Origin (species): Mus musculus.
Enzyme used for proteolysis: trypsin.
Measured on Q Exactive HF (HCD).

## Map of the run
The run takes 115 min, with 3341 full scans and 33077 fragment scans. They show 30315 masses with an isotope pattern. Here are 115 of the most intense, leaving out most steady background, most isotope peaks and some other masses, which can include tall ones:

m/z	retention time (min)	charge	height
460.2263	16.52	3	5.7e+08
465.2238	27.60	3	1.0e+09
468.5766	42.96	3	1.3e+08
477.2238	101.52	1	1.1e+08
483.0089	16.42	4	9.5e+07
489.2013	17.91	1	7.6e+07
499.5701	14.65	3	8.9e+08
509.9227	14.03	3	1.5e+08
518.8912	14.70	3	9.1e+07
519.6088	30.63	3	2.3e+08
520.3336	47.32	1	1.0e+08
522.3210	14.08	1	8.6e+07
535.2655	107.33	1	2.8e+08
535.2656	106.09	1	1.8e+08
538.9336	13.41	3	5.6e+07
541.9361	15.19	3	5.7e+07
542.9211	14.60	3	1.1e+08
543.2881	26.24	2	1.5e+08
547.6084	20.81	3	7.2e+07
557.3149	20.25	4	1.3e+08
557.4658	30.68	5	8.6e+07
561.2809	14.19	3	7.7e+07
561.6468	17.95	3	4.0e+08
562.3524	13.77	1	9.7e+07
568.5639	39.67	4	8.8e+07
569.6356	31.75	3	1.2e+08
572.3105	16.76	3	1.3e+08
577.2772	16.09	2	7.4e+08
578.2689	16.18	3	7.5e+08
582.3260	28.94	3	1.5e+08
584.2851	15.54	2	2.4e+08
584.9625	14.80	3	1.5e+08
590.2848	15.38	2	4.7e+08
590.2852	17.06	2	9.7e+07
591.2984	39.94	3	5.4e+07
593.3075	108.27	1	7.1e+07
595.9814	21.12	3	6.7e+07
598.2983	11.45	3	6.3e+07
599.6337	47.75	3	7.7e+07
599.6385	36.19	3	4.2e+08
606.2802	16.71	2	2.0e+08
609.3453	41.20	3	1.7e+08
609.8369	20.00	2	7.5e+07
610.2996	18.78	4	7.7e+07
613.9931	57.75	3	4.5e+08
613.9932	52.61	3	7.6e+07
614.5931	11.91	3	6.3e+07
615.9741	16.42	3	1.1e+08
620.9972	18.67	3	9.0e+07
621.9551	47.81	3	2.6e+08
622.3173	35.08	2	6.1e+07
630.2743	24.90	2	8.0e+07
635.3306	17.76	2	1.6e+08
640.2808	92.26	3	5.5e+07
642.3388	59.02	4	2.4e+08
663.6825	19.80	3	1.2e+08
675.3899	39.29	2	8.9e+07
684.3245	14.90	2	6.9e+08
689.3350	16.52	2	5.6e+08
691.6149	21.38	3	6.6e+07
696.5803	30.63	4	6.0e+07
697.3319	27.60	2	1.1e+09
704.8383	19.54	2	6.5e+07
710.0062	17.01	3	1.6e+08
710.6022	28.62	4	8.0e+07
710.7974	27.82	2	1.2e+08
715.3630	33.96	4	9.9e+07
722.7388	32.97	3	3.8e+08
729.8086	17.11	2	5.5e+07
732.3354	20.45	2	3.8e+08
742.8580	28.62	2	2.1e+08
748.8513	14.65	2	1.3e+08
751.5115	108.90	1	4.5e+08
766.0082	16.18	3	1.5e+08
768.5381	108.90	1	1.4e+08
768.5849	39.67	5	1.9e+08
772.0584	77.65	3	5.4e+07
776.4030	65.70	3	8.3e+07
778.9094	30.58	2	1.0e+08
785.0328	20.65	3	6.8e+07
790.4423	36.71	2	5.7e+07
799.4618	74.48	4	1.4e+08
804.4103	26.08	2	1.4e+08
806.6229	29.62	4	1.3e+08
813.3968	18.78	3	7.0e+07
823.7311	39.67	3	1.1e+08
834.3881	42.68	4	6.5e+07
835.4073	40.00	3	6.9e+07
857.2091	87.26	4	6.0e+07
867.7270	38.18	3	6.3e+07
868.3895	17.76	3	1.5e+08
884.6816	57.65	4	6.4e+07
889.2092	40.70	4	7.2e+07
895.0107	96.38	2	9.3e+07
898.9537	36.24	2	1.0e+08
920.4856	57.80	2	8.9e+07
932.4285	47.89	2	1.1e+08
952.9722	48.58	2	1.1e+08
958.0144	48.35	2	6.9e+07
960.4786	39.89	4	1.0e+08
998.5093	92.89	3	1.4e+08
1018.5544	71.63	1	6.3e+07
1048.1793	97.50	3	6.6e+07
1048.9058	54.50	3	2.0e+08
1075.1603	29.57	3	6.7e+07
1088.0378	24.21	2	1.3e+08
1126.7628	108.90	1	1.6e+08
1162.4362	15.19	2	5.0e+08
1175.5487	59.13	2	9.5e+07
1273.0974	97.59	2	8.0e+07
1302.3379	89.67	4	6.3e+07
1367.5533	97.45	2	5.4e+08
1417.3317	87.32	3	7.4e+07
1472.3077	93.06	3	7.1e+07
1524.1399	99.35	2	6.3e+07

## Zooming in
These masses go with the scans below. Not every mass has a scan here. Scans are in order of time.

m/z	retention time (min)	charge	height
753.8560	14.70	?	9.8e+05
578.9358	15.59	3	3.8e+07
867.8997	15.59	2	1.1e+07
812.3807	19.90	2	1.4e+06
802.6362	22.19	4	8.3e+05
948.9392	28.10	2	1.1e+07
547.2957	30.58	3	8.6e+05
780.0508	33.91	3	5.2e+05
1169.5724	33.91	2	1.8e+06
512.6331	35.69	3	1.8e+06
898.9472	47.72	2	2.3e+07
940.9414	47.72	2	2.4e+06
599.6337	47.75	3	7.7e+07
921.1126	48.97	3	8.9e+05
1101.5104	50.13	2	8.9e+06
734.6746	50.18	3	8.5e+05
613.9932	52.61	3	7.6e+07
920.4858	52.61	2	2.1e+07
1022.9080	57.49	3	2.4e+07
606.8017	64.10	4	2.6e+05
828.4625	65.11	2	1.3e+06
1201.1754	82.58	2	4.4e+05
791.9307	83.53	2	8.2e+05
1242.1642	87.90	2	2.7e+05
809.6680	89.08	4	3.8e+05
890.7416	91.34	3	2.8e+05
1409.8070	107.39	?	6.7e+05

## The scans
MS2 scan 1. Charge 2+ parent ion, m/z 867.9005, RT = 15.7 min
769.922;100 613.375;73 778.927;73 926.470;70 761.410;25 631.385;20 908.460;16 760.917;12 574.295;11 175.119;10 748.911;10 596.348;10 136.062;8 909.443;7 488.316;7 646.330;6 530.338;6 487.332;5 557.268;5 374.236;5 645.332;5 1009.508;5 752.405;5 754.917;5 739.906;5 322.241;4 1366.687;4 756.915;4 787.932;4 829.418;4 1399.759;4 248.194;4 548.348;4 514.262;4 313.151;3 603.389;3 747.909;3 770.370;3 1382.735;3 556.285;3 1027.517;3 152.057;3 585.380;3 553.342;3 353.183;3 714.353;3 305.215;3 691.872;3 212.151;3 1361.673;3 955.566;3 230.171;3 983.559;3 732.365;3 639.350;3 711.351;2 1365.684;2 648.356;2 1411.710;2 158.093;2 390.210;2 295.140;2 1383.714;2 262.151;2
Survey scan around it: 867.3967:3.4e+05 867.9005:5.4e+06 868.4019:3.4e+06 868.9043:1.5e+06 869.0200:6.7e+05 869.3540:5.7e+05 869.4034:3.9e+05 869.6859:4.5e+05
Explained peaks:
  158.093 y1-NH3
  175.119 y1
  262.151 y2
  295.140 internal-PSQ-H2O
  305.215 intact tag
  313.151 internal-PSQ
  353.183 internal-PPSA
  390.210 y3
  530.338 b2-H3PO4
  556.285 y5-H2O
  557.268 y5-NH3
  574.295 y5
  645.332 y6
  711.351 b3-H3PO4
  714.353 y7-H2O
  732.365 y7
  829.418 y8
  908.460 y9-H2O
  909.443 y9-NH3
  926.470 y9
  1009.508 y10-H3PO4
Suggested sequence: (+304.21)-S(+79.97)RT(+79.97)PPSAPSQSR (prob. 99%)

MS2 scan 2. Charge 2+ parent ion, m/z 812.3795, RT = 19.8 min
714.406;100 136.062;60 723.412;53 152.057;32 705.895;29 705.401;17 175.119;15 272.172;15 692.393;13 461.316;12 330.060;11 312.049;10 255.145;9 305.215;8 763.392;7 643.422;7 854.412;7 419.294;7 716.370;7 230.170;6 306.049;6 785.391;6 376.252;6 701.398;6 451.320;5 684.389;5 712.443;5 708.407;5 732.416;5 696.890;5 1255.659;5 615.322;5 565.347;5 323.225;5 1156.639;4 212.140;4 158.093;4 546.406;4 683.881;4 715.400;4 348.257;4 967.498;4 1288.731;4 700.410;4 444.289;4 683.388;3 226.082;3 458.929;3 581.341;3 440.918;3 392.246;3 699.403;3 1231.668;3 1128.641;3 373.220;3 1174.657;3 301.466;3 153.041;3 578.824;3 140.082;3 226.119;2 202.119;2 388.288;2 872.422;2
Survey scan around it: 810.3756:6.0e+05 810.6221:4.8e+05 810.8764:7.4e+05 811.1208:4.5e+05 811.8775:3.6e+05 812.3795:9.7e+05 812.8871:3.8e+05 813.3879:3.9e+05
Explained peaks:
  158.093 y1-NH3
  175.119 y1
  255.145 y2-NH3
  272.172 y2
  305.215 intact tag
  373.220 y3
  461.316 b1
  546.406 a2
  615.322 y6
  643.422 b3-H3PO4
  716.370 y7
  763.392 p-H3PO4^2
  785.391 y8-H3PO4
Suggested sequence: (+304.21)-RLS(+79.97)S(+79.97)TGGQTPR (prob. 85%) or none of these (prob. 15%)

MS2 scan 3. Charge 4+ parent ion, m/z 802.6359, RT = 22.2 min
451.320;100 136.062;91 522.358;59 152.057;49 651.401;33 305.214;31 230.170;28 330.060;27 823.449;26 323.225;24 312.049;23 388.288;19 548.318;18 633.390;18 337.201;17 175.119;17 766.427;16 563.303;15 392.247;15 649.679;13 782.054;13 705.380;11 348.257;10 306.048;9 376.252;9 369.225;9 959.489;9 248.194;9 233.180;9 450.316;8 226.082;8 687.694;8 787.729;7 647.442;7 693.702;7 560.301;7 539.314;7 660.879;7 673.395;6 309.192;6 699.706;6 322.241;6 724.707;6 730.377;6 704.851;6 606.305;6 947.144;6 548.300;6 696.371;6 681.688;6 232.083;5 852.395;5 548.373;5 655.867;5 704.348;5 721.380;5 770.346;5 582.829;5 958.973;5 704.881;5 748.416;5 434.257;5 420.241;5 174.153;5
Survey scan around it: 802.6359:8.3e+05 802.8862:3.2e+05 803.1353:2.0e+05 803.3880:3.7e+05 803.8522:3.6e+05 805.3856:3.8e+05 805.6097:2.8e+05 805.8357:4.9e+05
Explained peaks:
  305.214 intact tag
  392.247 b1
  451.320 y1
  522.358 y2
  548.300 b3-H3PO4
  548.318 b5-H3PO4^2
  633.390 y3-H2O
  651.401 y3
  748.416 y4-H2O
  766.427 y4
  823.449 y5
  958.973 y16-H3PO4^2
Suggested sequence: (+304.21)-SSS(+79.97)K(+304.21)DSRPS(+79.97)QAAGDNQGDEAK(+304.21) (prob. 25%) or (+304.21)-SSS(+79.97)K(+304.21)DS(+79.97)RPSQAAGDNQGDEAK(+304.21) (prob. 20%) or (+304.21)-SS(+79.97)SK(+304.21)DSRPS(+79.97)QAAGDNQGDEAK(+304.21) (prob. 20%) or (+304.21)-SS(+79.97)SK(+304.21)DS(+79.97)RPSQAAGDNQGDEAK(+304.21) (prob. 15%) or none of these (prob. 20%)
The site of the modification is ambiguous.

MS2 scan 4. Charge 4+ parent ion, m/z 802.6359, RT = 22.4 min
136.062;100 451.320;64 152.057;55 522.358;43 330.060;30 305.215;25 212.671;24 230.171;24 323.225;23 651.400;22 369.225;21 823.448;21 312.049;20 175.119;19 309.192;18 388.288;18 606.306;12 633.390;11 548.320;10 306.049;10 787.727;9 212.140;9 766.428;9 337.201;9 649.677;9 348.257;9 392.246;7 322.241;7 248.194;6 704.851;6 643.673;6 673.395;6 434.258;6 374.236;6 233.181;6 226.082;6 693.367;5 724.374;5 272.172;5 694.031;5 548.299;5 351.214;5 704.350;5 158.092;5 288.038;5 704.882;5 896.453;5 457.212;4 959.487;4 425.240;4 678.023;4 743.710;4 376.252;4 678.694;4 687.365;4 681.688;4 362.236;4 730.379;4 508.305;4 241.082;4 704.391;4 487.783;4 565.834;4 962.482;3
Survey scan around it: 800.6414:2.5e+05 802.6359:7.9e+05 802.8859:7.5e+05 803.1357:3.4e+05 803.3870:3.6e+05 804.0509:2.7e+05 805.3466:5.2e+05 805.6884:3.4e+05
Explained peaks:
  305.215 intact tag
  392.246 b1
  451.320 y1
  522.358 y2
  548.299 b3-H3PO4
  548.320 b5-H3PO4^2
  633.390 y3-H2O
  651.400 y3
  766.428 y4
  823.448 y5
Suggested sequence: (+304.21)-SSS(+79.97)K(+304.21)DS(+79.97)RPSQAAGDNQGDEAK(+304.21) (prob. 25%) or (+304.21)-SSS(+79.97)K(+304.21)DSRPS(+79.97)QAAGDNQGDEAK(+304.21) (prob. 20%) or (+304.21)-SS(+79.97)SK(+304.21)DS(+79.97)RPSQAAGDNQGDEAK(+304.21) (prob. 15%) or (+304.21)-SS(+79.97)SK(+304.21)DSRPS(+79.97)QAAGDNQGDEAK(+304.21) (prob. 15%) or none of these (prob. 25%)
The site of the modification is ambiguous.

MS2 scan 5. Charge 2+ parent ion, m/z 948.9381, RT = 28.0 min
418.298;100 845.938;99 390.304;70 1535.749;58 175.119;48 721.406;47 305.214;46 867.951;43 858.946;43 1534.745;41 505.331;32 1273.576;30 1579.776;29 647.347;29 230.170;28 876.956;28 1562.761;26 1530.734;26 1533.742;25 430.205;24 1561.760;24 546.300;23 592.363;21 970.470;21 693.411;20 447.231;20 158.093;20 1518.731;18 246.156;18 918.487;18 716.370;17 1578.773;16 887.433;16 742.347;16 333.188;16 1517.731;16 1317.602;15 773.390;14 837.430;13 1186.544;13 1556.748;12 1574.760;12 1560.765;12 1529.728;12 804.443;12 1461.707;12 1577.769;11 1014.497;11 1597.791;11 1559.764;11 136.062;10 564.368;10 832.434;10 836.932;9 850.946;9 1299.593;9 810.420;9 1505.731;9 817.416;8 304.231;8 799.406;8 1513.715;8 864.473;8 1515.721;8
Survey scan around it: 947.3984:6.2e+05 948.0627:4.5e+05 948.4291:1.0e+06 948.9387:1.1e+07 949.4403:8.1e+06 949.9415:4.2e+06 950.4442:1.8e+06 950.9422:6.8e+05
Explained peaks:
  158.093 y1-NH3
  175.119 y1
  246.156 y2
  305.214 intact tag
  333.188 y3
  390.304 a1
  418.298 b1
  430.205 y4-NH3
  447.231 y4
  505.331 b2
  546.300 y5
  564.368 a3
  592.363 b3
  647.347 y6
  693.411 a4
  716.370 y7-H3PO4
  721.406 b4
  804.443 b5-CH4SO
  817.416 y8-H3PO4
  918.487 b6-CH4SO
Suggested sequence: (+304.21)-LSSEM(+15.99)NTS(+79.97)TVNSAR (prob. 90%) or (+304.21)-LSSEM(+15.99)NT(+79.97)STVNSAR (prob. 5%)
The site of the modification is ambiguous.

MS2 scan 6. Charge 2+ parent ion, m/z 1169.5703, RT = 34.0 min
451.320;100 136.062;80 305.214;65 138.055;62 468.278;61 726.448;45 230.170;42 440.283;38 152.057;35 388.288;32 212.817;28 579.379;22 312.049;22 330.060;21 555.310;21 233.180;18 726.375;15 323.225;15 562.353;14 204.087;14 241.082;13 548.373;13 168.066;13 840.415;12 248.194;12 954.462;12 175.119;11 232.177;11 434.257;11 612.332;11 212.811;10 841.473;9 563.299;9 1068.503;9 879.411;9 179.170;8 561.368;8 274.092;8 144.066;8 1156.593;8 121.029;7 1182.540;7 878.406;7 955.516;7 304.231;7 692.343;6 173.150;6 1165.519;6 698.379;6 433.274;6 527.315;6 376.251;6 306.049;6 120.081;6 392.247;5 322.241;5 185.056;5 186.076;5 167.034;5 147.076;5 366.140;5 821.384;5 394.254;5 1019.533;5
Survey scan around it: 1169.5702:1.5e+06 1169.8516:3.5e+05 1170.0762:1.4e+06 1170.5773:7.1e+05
Explained peaks:
  120.081 Imm-F
  305.214 intact tag
  440.283 a1
  451.320 y1
  468.278 b1
  527.315 a2
  555.310 b2
  561.368 y2-H2O
  562.353 y2-NH3
  579.379 y2
  612.332 b3
  698.379 a4
  726.375 b4
  726.448 y3
  840.415 b5
  841.473 y4
  954.462 b6
  955.516 y5
  1068.503 b7
  1156.593 y7
  1165.519 b8-NH3
  1182.540 b8
Suggested sequence: (+304.21)-YSGNNNNNSNNDFQK(+304.21) (prob. 99%)

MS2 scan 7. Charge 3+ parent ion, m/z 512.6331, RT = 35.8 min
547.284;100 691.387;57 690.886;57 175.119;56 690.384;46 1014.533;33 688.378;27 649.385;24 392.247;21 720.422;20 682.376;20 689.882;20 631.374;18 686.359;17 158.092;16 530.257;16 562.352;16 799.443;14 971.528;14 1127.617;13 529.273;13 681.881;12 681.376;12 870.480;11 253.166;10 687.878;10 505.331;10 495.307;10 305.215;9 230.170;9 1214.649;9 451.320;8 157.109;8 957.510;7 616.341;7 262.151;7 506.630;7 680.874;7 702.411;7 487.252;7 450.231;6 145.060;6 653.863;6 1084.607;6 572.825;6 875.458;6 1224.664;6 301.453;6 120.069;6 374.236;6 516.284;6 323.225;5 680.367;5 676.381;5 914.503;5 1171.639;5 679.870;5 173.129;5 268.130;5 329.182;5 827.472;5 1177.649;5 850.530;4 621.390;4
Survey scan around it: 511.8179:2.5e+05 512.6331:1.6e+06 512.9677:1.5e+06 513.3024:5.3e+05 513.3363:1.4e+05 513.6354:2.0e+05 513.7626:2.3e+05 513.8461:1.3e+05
Explained peaks:
  157.109 y1-H2O
  158.092 y1-NH3
  175.119 y1
  262.151 y2
  305.215 intact tag
  392.247 b1
  505.331 b2
  506.630 p-H2O^3
  516.284 y6^2
  562.352 b3
  572.825 y7^2
  957.510 y5-NH3
  1014.533 y6-NH3
  1127.617 y7-NH3
Suggested sequence: (+304.21)-SLGLK(+304.21)S(+79.97)SR (prob. 85%) or (+304.21)-SLGLK(+304.21)SS(+79.97)R (prob. 15%)
The site of the modification is ambiguous.

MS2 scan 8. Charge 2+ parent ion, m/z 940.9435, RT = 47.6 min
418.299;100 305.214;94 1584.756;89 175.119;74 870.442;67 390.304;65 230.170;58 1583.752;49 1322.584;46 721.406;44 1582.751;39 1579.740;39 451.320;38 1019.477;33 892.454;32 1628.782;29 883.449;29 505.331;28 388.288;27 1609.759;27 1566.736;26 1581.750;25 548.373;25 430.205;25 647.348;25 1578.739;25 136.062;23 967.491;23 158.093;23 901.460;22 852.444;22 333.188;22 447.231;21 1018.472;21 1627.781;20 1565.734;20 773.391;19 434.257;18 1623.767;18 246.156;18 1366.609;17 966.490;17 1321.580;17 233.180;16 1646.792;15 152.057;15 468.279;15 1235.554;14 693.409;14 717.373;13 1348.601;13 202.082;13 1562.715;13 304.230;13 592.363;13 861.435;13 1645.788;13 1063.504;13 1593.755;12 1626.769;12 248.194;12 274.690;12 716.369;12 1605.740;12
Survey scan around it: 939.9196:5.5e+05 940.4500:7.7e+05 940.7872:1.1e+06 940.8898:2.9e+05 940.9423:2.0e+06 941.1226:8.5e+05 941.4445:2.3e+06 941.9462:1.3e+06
Compared with scan 5, the neutral mass is about 15.99 Da lighter. The peaks in common include scan 5's b2, b3, b4, y1, y2, y3, y4 and y6.
Explained peaks:
  158.093 y1-NH3
  175.119 y1
  246.156 y2
  305.214 intact tag
  333.188 y3
  390.304 a1
  418.299 b1
  430.205 y4-NH3
  447.231 y4
  505.331 b2
  592.363 b3
  647.348 y6
  693.409 a4
  716.369 y7-H3PO4
  721.406 b4
  852.444 b5
  966.490 b6
Suggested sequence: (+304.21)-LSSEMNTS(+79.97)TVNSAR (prob. 95%)

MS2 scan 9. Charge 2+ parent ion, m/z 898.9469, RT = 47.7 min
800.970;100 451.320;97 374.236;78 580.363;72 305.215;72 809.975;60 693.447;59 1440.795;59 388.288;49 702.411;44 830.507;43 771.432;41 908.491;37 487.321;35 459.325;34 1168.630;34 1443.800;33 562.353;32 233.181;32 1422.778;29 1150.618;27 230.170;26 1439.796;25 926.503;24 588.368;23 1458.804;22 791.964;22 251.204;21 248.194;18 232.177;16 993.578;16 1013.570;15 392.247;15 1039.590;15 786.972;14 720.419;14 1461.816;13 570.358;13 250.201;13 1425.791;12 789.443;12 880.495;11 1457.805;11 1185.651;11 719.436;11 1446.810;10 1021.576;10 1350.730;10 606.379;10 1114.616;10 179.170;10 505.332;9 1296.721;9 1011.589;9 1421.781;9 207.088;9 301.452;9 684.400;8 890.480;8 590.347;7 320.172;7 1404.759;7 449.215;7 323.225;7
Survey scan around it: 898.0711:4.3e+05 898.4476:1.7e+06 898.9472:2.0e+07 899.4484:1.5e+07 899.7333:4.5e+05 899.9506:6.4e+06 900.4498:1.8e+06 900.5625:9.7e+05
Explained peaks:
  305.215 intact tag
  392.247 b1
  451.320 y1
  487.321 b2-H2O
  505.332 b2
  562.353 y2-H2O
  580.363 y2
  588.368 b3-H3PO4
  693.447 y3
  702.411 b4-H3PO4
  830.507 y4
  1013.570 y6-H3PO4
Suggested sequence: (+304.21)-SLT(+79.97)NS(+79.97)HLEK(+304.21) (prob. 90%) or (+304.21)-S(+79.97)LTNS(+79.97)HLEK(+304.21) (prob. 10%)
The site of the modification is ambiguous.

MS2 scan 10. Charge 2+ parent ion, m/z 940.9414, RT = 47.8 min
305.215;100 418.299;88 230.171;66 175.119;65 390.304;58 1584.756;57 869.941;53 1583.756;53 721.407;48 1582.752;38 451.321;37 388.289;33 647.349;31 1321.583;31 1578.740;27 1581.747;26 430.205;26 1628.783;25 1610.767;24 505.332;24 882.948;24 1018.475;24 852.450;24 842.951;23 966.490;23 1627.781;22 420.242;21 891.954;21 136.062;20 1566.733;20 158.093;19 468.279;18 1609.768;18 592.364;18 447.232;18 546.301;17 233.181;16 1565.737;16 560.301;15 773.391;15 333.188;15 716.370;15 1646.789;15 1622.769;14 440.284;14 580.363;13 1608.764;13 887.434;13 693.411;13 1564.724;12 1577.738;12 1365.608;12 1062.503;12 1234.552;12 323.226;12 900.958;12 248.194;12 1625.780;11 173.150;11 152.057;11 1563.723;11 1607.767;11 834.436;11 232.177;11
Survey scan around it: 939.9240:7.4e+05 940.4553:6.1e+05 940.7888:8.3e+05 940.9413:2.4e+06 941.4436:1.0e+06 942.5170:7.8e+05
The same precursor as scan 8 and at about the same time. Recurring here: that scan's b3, b4, b5, b6, y1, y3, y4 and y6.
Explained peaks:
  158.093 y1-NH3
  175.119 y1
  305.215 intact tag
  333.188 y3
  390.304 a1
  418.299 b1
  430.205 y4-NH3
  447.232 y4
  505.332 b2
  546.301 y5
  592.364 b3
  647.349 y6
  693.411 a4
  716.370 y7-H3PO4
  721.407 b4
  834.436 b5-H2O
  852.450 b5
  891.954 p-H3PO4^2
  966.490 b6
  1062.503 y10-H3PO4
  1365.608 y13-H3PO4
Suggested sequence: (+304.21)-LSSEMNTS(+79.97)TVNSAR (prob. 90%) or (+304.21)-LSSEMNT(+79.97)STVNSAR (prob. 5%)
The site of the modification is ambiguous.

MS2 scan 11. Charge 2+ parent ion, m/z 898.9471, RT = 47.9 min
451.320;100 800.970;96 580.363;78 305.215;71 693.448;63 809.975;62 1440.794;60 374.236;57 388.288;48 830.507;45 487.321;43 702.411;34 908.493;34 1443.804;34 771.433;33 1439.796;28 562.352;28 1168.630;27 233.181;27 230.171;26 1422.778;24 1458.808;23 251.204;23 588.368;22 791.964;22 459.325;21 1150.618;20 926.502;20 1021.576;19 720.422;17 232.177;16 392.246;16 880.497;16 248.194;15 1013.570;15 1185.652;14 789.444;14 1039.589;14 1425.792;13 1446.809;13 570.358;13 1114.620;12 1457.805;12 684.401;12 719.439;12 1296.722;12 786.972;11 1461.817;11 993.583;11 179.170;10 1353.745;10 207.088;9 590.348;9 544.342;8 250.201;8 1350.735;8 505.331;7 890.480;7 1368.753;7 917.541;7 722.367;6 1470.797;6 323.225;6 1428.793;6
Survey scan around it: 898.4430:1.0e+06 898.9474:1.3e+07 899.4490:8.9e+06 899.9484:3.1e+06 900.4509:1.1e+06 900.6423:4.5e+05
The same precursor as scan 9 and at about the same time. The peaks in common include that scan's b1, b2, y1, y2, y3 and y4.
Explained peaks:
  305.215 intact tag
  392.246 b1
  451.320 y1
  487.321 b2-H2O
  505.331 b2
  562.352 y2-H2O
  580.363 y2
  588.368 b3-H3PO4
  693.448 y3
  702.411 b4-H3PO4
  830.507 y4
  1013.570 y6-H3PO4
Suggested sequence: (+304.21)-SLT(+79.97)NS(+79.97)HLEK(+304.21) (prob. 85%) or (+304.21)-S(+79.97)LTNS(+79.97)HLEK(+304.21) (prob. 15%)
The site of the modification is ambiguous.

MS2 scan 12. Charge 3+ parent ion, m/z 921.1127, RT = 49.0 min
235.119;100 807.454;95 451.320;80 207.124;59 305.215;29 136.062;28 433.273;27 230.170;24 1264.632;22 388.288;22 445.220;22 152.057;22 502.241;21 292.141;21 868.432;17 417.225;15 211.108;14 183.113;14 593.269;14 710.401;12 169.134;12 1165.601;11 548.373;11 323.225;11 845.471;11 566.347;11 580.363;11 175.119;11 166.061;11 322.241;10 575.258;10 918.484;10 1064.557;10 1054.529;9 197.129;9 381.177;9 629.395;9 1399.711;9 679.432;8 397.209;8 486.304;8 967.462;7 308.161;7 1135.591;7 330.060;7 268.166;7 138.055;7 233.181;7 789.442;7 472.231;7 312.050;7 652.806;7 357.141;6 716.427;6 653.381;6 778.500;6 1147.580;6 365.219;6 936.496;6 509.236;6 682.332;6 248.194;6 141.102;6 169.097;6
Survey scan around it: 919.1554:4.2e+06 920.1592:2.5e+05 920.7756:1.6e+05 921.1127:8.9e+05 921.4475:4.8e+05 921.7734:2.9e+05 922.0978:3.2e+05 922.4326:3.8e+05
Explained peaks:
  211.108 b2-H3PO4
  268.166 internal-APV
  292.141 internal-PHG
  305.215 intact tag
  308.161 b3-H3PO4
  357.141 internal-PGSD
  365.219 internal-PAPV
  397.209 internal-PVAE
  445.220 b4-H3PO4
  451.320 y1
  502.241 b5-H3PO4
  566.347 y2
  593.269 internal-PHTQE
  653.381 y3
  710.401 y4
  789.442 y5-H2O
  807.454 y5
  868.432 b9-H3PO4
  918.484 y6-H2O
  936.496 y6
  1064.557 y7
  1135.591 b12-H3PO4
  1165.601 y8
  1264.632 b13-H3PO4
  1399.711 y10
Suggested sequence: (+42.01)-S(+79.97)VPHGPTPAPVAEPHTQEPGSDK(+304.21) (prob. 95%)

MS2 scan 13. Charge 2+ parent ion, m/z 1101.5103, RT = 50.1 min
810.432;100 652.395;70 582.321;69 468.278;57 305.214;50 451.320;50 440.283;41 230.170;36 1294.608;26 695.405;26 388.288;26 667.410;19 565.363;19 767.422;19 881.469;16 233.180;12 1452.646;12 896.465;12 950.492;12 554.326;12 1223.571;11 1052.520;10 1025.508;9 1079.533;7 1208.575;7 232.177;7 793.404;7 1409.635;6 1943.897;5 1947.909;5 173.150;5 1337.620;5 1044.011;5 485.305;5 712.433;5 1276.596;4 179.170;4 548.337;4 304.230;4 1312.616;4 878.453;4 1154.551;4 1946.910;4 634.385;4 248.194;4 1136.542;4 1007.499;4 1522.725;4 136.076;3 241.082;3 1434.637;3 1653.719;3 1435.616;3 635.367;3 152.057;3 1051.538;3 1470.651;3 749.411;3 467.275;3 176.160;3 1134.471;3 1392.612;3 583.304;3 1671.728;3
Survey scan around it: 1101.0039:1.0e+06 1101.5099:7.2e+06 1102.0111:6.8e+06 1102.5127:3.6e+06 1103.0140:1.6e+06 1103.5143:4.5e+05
Explained peaks:
  136.076 Imm-Y
  305.214 intact tag
  440.283 a1
  451.320 y1
  468.278 b1
  548.337 y2-NH3
  554.326 a2
  565.363 y2
  582.321 b2
  634.385 y3-H2O
  635.367 y3-NH3
  652.395 y3
  667.410 a3
  695.405 b3
  749.411 y4-H2O
  767.422 y4
  793.404 b4-NH3
  810.432 b4
  878.453 y5-H2O
  881.469 b5
  896.465 y5
  950.492 b6-H3PO4
  1007.499 y6-H2O
  1025.508 y6
  1052.520 p-H3PO4^2
  1079.533 b7-H3PO4
  1136.542 y7-H2O
  1154.551 y7
  1208.575 b8-H3PO4
  1223.571 y8-H3PO4
  1294.608 y9-H3PO4
  1337.620 b9-H3PO4
  1409.635 y10-H3PO4
  1452.646 b10-H3PO4
  1522.725 y11-H3PO4
  1653.719 b12-H3PO4
Suggested sequence: (+304.21)-YNLDAS(+79.97)EEEDSNK(+304.21) (prob. 99%)

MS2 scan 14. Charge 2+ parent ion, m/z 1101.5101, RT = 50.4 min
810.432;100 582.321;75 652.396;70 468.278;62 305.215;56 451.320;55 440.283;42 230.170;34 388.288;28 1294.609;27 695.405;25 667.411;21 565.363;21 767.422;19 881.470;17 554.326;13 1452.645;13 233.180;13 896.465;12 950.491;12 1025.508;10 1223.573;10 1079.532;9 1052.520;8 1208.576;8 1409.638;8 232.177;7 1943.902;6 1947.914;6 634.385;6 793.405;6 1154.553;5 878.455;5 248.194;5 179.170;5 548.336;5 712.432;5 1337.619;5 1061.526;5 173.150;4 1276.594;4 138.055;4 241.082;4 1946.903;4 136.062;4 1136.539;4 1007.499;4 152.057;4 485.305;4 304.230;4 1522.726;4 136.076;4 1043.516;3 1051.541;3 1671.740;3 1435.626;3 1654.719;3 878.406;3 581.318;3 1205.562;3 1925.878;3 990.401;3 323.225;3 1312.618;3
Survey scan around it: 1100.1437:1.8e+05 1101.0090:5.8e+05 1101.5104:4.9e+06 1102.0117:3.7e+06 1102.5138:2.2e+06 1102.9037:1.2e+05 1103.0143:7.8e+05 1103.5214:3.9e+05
The same precursor as scan 13 and at about the same time. Recurring here: scan 13's b5, y1, y2, y3, y4, y5, y6 and y7.
Explained peaks:
  136.076 Imm-Y
  305.215 intact tag
  440.283 a1
  451.320 y1
  468.278 b1
  548.336 y2-NH3
  554.326 a2
  565.363 y2
  582.321 b2
  634.385 y3-H2O
  652.396 y3
  667.411 a3
  695.405 b3
  767.422 y4
  793.405 b4-NH3
  810.432 b4
  878.455 y5-H2O
  881.470 b5
  896.465 y5
  950.491 b6-H3PO4
  1007.499 y6-H2O
  1025.508 y6
  1052.520 p-H3PO4^2
  1079.532 b7-H3PO4
  1136.539 y7-H2O
  1154.553 y7
  1208.576 b8-H3PO4
  1223.573 y8-H3PO4
  1294.609 y9-H3PO4
  1337.619 b9-H3PO4
  1409.638 y10-H3PO4
  1452.645 b10-H3PO4
  1522.726 y11-H3PO4
Suggested sequence: (+304.21)-YNLDAS(+79.97)EEEDSNK(+304.21) (prob. 99%)

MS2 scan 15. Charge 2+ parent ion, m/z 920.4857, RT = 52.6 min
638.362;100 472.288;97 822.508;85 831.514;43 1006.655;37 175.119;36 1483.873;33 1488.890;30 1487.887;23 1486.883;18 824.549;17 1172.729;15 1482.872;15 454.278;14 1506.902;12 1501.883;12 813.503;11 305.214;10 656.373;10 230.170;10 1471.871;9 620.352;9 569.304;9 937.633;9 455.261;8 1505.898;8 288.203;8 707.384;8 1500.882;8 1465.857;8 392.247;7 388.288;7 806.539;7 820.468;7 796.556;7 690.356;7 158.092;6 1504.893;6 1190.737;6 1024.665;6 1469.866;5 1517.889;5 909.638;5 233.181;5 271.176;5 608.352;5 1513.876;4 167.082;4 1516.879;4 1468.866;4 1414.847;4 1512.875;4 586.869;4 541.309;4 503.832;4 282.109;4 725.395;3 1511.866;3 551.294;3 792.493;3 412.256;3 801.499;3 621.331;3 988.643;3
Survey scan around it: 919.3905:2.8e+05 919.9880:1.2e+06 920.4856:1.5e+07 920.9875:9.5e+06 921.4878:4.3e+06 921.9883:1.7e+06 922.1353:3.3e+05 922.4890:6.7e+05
Explained peaks:
  158.092 y1-NH3
  175.119 y1
  271.176 y2-NH3
  288.203 y2
  305.214 intact tag
  392.247 b1
  454.278 y4-H2O
  455.261 y4-NH3
  472.288 y4
  541.309 y5-H3PO4
  638.362 y6-H3PO4
  796.556 a2
  806.539 b2-H2O
  824.549 b2
  909.638 a3
  937.633 b3
  1006.655 b4-H3PO4
Suggested sequence: (+304.21)-SK(+304.21)LS(+79.97)PS(+79.97)PSLR (prob. 98%)

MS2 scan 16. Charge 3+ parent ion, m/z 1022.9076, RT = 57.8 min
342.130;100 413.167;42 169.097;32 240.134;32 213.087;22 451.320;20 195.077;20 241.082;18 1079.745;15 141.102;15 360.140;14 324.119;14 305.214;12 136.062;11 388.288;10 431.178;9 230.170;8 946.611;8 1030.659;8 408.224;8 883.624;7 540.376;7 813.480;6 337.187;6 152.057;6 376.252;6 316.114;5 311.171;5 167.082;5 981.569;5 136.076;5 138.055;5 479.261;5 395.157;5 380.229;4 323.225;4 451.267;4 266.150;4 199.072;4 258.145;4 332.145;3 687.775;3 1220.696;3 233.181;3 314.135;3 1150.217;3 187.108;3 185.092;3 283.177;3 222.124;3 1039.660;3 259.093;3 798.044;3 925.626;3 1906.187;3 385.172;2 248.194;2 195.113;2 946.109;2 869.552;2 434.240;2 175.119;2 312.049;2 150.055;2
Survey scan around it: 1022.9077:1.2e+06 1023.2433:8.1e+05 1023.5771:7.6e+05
Explained peaks:
  141.102 internal-AP-CO
  169.097 internal-AP
  240.134 internal-APA
  241.082 b2-H2O
  259.093 b2
  266.150 internal-PAP
  305.214 intact tag
  311.171 internal-APAA
  332.145 a3
  337.187 internal-PAAP
  342.130 b3-H2O
  360.140 b3
  408.224 internal-PAAPA
  413.167 b4-H2O
  431.178 b4
  451.320 y1
  479.261 internal-PAAPAA
  540.376 y4^2
  798.044 y6-H3PO4^2
  883.624 y2
  946.611 y9-H3PO4^2
  1030.659 y11-H3PO4^2
  1079.745 y4
  1150.217 y14-H3PO4^2
Suggested sequence: (+42.01)-SETAPAAPAAPAPAEK(+304.21)T(+79.97)PVK(+304.21)K(+304.21) (prob. 99%)

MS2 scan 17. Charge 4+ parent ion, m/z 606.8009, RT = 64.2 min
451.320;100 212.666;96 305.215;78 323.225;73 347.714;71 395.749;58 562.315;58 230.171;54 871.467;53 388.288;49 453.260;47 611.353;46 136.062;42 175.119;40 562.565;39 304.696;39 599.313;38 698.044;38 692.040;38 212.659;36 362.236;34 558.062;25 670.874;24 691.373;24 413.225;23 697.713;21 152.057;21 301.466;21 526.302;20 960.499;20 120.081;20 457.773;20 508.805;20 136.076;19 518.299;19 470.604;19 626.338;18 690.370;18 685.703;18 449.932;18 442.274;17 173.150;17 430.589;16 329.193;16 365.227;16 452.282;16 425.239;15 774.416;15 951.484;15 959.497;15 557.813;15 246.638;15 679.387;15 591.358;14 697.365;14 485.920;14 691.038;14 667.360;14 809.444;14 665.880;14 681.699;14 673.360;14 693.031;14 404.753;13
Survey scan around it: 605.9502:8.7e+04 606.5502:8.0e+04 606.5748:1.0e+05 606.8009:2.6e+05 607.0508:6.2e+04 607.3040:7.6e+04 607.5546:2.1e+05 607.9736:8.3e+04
Explained peaks:
  120.081 Imm-F
  136.076 Imm-Y
  304.696 b2^2
  305.215 intact tag
  395.749 b4-H3PO4^2
  451.320 y1
  452.282 b1
  518.299 b7-H3PO4^2
  591.358 b2-NH3
  611.353 y2
  774.416 y3
  871.467 y4
Suggested sequence: (+304.21)-FRLS(+79.97)STGPRS(+79.97)PYC(+57.02)K(+304.21) (prob. 65%) or (+304.21)-FRLSS(+79.97)TGPRS(+79.97)PYC(+57.02)K(+304.21) (prob. 20%) or (+304.21)-FRLSST(+79.97)GPRS(+79.97)PYC(+57.02)K(+304.21) (prob. 10%)
The site of the modification is ambiguous.

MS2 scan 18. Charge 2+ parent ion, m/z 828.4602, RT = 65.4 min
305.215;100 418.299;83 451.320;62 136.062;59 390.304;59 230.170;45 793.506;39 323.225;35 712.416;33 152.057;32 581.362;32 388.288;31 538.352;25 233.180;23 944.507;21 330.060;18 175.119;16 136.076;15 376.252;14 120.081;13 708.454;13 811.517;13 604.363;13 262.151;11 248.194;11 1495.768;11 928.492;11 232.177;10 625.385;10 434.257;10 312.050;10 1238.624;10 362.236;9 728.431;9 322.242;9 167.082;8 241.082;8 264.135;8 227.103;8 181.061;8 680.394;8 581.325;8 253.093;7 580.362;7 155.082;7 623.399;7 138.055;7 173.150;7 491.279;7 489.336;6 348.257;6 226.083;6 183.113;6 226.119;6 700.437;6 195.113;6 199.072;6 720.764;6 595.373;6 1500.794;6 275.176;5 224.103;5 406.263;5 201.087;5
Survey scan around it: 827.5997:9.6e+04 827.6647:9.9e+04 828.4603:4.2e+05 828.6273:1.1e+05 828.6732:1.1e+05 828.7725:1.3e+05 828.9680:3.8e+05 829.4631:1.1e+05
Explained peaks:
  120.081 Imm-F
  136.076 Imm-Y
  305.215 intact tag
  390.304 a1
  418.299 b1
  451.320 y1
  538.352 y2
  581.362 b2
  625.385 y3
  700.437 a3
  712.416 y4
  728.431 b3
  928.492 y6
  944.507 b5
  1238.624 y8
Suggested sequence: (+304.21)-IYFTDSSSK(+304.21) (prob. 99%)

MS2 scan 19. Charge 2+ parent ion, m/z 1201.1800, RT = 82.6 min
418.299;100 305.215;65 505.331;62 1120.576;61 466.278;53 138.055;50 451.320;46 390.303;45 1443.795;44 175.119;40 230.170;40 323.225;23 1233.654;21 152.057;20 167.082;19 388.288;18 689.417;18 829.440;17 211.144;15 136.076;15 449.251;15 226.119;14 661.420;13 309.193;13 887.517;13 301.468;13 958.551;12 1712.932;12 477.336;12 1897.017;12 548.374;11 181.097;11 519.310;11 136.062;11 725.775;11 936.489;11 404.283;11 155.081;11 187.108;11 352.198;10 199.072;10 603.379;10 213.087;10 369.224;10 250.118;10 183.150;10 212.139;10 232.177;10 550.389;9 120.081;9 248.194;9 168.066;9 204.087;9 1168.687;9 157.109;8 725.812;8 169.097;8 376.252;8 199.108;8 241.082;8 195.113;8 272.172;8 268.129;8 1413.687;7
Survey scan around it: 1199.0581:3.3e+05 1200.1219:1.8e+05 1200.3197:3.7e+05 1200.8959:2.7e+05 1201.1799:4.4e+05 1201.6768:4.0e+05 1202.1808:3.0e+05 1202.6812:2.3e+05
Explained peaks:
  155.081 internal-GP
  157.109 y1-H2O
  169.097 internal-AP
  175.119 y1
  181.097 internal-PT-H2O
  183.150 internal-PI-CO
  195.113 internal-PP
  199.108 internal-PT
  211.144 internal-PI
  226.119 internal-QP
  272.172 y2
  305.215 intact tag
  352.198 y3-NH3
  369.224 y3
  390.303 a1
  418.299 b1
  449.251 y4-NH3
  466.278 y4
  477.336 a2
  505.331 b2
  661.420 a4
  689.417 b4
  887.517 b6
  936.489 y9
  958.551 b7
  1120.576 y11
  1168.687 b9
  1233.654 y12
  1443.795 y14
  1712.932 y17
  1897.017 y19
Suggested sequence: (+304.21)-LSPSPTAPILPSGPSTQPPPR (prob. 99%)

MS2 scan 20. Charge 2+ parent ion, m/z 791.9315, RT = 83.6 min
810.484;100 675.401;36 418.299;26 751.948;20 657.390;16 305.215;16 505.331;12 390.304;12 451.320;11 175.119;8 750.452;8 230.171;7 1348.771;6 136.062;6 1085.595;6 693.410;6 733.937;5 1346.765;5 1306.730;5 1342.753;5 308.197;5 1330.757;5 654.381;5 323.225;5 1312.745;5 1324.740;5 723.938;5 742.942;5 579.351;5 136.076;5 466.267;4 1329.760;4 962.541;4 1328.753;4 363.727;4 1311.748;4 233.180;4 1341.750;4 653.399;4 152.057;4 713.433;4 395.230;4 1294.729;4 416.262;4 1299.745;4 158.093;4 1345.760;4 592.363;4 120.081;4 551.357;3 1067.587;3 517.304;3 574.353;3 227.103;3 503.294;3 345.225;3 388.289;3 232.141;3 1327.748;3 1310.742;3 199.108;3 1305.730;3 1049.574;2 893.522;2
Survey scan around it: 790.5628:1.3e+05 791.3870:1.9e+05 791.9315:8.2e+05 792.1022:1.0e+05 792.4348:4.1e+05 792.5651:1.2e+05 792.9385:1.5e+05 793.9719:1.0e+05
Explained peaks:
  158.093 y1-NH3
  175.119 y1
  232.141 y2
  305.215 intact tag
  308.197 internal-PPL
  345.225 y3
  390.304 a1
  395.230 internal-PPLS
  416.262 y4
  418.299 b1
  466.267 internal-PPLSA
  503.294 y5
  505.331 b2
  574.353 b3-H2O
  579.351 internal-PPLSAL
  592.363 b3
  675.401 b4-H3PO4
  713.433 y7
  742.942 p-H3PO4^2
  810.484 y8
  893.522 y9-H3PO4
  1067.587 y11-H3PO4
Suggested sequence: (+304.21)-LSST(+79.97)PPLSALGR (prob. 99%)

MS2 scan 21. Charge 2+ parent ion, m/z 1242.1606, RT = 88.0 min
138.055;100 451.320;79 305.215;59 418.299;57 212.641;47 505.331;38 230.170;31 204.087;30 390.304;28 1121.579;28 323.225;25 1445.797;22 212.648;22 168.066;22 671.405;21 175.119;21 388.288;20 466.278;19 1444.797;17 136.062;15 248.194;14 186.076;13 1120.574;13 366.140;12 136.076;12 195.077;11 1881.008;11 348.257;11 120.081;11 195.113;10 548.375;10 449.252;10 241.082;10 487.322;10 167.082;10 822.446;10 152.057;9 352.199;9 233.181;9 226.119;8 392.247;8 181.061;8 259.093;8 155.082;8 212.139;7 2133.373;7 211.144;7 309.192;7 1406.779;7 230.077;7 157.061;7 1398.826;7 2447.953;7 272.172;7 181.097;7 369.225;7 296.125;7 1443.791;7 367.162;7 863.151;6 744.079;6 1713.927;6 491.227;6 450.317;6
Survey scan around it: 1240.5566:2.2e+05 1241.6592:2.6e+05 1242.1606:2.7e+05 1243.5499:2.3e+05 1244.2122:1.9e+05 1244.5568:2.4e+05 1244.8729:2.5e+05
Explained peaks:
  175.119 y1
  272.172 y2
  305.215 intact tag
  352.199 y3-NH3
  369.225 y3
  390.304 a1
  418.299 b1
  449.252 y4-NH3
  466.278 y4
  487.322 b2-H2O
  505.331 b2
  671.405 b4-H3PO4
  1120.574 y11
  1121.579 y11 13C
  1443.791 y14
  1444.797 y14 13C
  1445.797 y14 13C2
Suggested sequence: (+304.21)-LSPS(+79.97)PTAPILPSGPSTQPPPR via the M+2 peak (prob. 75%) or (+304.21)-LSPSPT(+79.97)APILPSGPSTQPPPR via the M+2 peak (prob. 10%) or none of these (prob. 15%)
The site of the modification is ambiguous.

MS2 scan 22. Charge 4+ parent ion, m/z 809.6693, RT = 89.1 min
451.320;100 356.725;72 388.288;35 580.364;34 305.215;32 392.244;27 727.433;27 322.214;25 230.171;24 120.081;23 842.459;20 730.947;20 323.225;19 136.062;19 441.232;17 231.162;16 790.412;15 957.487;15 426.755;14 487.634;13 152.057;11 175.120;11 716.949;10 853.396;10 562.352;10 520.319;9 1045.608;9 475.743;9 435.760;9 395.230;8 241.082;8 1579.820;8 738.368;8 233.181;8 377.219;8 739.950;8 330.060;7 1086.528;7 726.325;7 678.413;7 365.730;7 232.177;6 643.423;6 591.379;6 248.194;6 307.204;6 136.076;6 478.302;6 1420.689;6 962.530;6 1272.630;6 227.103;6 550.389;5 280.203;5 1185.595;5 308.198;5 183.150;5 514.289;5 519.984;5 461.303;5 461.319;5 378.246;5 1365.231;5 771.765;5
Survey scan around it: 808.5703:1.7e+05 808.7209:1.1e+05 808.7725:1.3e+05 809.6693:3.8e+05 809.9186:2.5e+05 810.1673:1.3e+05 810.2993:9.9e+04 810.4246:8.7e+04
Explained peaks:
  120.081 Imm-F
  231.162 b1^2
  305.215 intact tag
  308.198 internal-PPL
  322.214 b3-H3PO4^2
  395.230 internal-PPLS
  441.232 b5-H3PO4^2
  451.320 y1
  461.319 b1
  562.352 y2-H2O
  580.364 y2
  591.379 internal-TGK(+304.21)
  643.423 b3-H3PO4
  678.413 internal-STGK(+304.21)
  727.433 y3
  790.412 y11^2
  842.459 y4
  957.487 y5
  1086.528 y6
  1185.595 y7
  1272.630 y8
  1579.820 y11
Suggested sequence: (+304.21)-RLS(+79.97)S(+79.97)ASTGK(+304.21)PPLSVEDDFEK(+304.21) (prob. 45%) or (+304.21)-RLS(+79.97)SAS(+79.97)TGK(+304.21)PPLSVEDDFEK(+304.21) (prob. 30%) or (+304.21)-RLS(+79.97)SAST(+79.97)GK(+304.21)PPLSVEDDFEK(+304.21) (prob. 20%)
The site of the modification is ambiguous.

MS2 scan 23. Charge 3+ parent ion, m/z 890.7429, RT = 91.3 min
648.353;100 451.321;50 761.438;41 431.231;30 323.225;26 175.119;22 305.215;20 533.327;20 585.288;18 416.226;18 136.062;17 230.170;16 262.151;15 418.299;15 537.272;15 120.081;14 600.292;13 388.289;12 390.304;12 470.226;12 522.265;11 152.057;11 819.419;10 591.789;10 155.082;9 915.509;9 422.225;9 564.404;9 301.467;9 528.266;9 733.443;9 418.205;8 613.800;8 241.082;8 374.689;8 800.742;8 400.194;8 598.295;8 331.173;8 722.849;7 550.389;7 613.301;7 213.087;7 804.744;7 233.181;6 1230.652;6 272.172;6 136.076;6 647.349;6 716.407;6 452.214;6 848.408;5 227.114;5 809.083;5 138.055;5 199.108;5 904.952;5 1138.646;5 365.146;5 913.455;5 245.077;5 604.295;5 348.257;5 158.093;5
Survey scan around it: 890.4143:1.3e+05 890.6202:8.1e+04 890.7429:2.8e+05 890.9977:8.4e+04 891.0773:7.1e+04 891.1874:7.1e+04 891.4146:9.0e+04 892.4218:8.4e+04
Explained peaks:
  158.093 y1-NH3
  175.119 y1
  262.151 y2
  305.215 intact tag
  331.173 y3-H3PO4
  374.689 y7-H3PO4^2
  390.304 a1
  418.205 y4-H3PO4
  418.299 b1
  431.231 y8-H3PO4^2
  470.226 internal-PGLSD
  533.327 b2
  537.272 y10-H3PO4^2
  648.353 b3
  733.443 a4
  761.438 b4
  915.509 b6
  1230.652 b9
Suggested sequence: (+304.21)-IDDIPGLSDTS(+79.97)PDLSSRSS(+79.97)SR via the M+1 peak (prob. 55%) or (+304.21)-IDDIPGLSDTS(+79.97)PDLSSRS(+79.97)SSR via the M+1 peak (prob. 15%) or (+304.21)-IDDIPGLSDT(+79.97)SPDLSSRSS(+79.97)SR via the M+1 peak (prob. 5%) or none of these (prob. 25%)
The site of the modification is ambiguous.

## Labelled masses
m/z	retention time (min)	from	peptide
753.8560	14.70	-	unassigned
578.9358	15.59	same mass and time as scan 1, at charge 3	(+304.21)-S(+79.97)RT(+79.97)PPSAPSQSR
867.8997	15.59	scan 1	(+304.21)-S(+79.97)RT(+79.97)PPSAPSQSR
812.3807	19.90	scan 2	(+304.21)-RLS(+79.97)S(+79.97)TGGQTPR
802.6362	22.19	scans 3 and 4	(+304.21)-SSS(+79.97)K(+304.21)DSRPS(+79.97)QAAGDNQGDEAK(+304.21) (site uncertain)
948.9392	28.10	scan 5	(+304.21)-LSSEM(+15.99)NTS(+79.97)TVNSAR (site uncertain)
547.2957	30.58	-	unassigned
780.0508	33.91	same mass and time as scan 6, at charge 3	(+304.21)-YSGNNNNNSNNDFQK(+304.21)
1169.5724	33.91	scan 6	(+304.21)-YSGNNNNNSNNDFQK(+304.21)
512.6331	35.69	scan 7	(+304.21)-SLGLK(+304.21)S(+79.97)SR (site uncertain)
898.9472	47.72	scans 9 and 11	(+304.21)-SLT(+79.97)NS(+79.97)HLEK(+304.21) (site uncertain)
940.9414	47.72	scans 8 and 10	(+304.21)-LSSEMNTS(+79.97)TVNSAR
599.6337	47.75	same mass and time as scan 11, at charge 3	(+304.21)-SLT(+79.97)NS(+79.97)HLEK(+304.21) (site uncertain)
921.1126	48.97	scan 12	(+42.01)-S(+79.97)VPHGPTPAPVAEPHTQEPGSDK(+304.21)
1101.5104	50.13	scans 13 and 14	(+304.21)-YNLDAS(+79.97)EEEDSNK(+304.21)
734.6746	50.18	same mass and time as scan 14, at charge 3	(+304.21)-YNLDAS(+79.97)EEEDSNK(+304.21)
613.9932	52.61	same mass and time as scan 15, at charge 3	(+304.21)-SK(+304.21)LS(+79.97)PS(+79.97)PSLR
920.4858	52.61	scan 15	(+304.21)-SK(+304.21)LS(+79.97)PS(+79.97)PSLR
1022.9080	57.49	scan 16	(+42.01)-SETAPAAPAAPAPAEK(+304.21)T(+79.97)PVK(+304.21)K(+304.21)
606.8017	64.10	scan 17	(+304.21)-FRLS(+79.97)STGPRS(+79.97)PYC(+57.02)K(+304.21) (site uncertain)
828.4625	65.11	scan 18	(+304.21)-IYFTDSSSK(+304.21)
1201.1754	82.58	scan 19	(+304.21)-LSPSPTAPILPSGPSTQPPPR
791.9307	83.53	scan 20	(+304.21)-LSST(+79.97)PPLSALGR
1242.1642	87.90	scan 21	(+304.21)-LSPS(+79.97)PTAPILPSGPSTQPPPR via the M+2 peak (site uncertain)
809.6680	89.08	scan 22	(+304.21)-RLS(+79.97)S(+79.97)ASTGK(+304.21)PPLSVEDDFEK(+304.21) (site uncertain)
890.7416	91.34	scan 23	(+304.21)-IDDIPGLSDTS(+79.97)PDLSSRSS(+79.97)SR via the M+1 peak (uncertain)
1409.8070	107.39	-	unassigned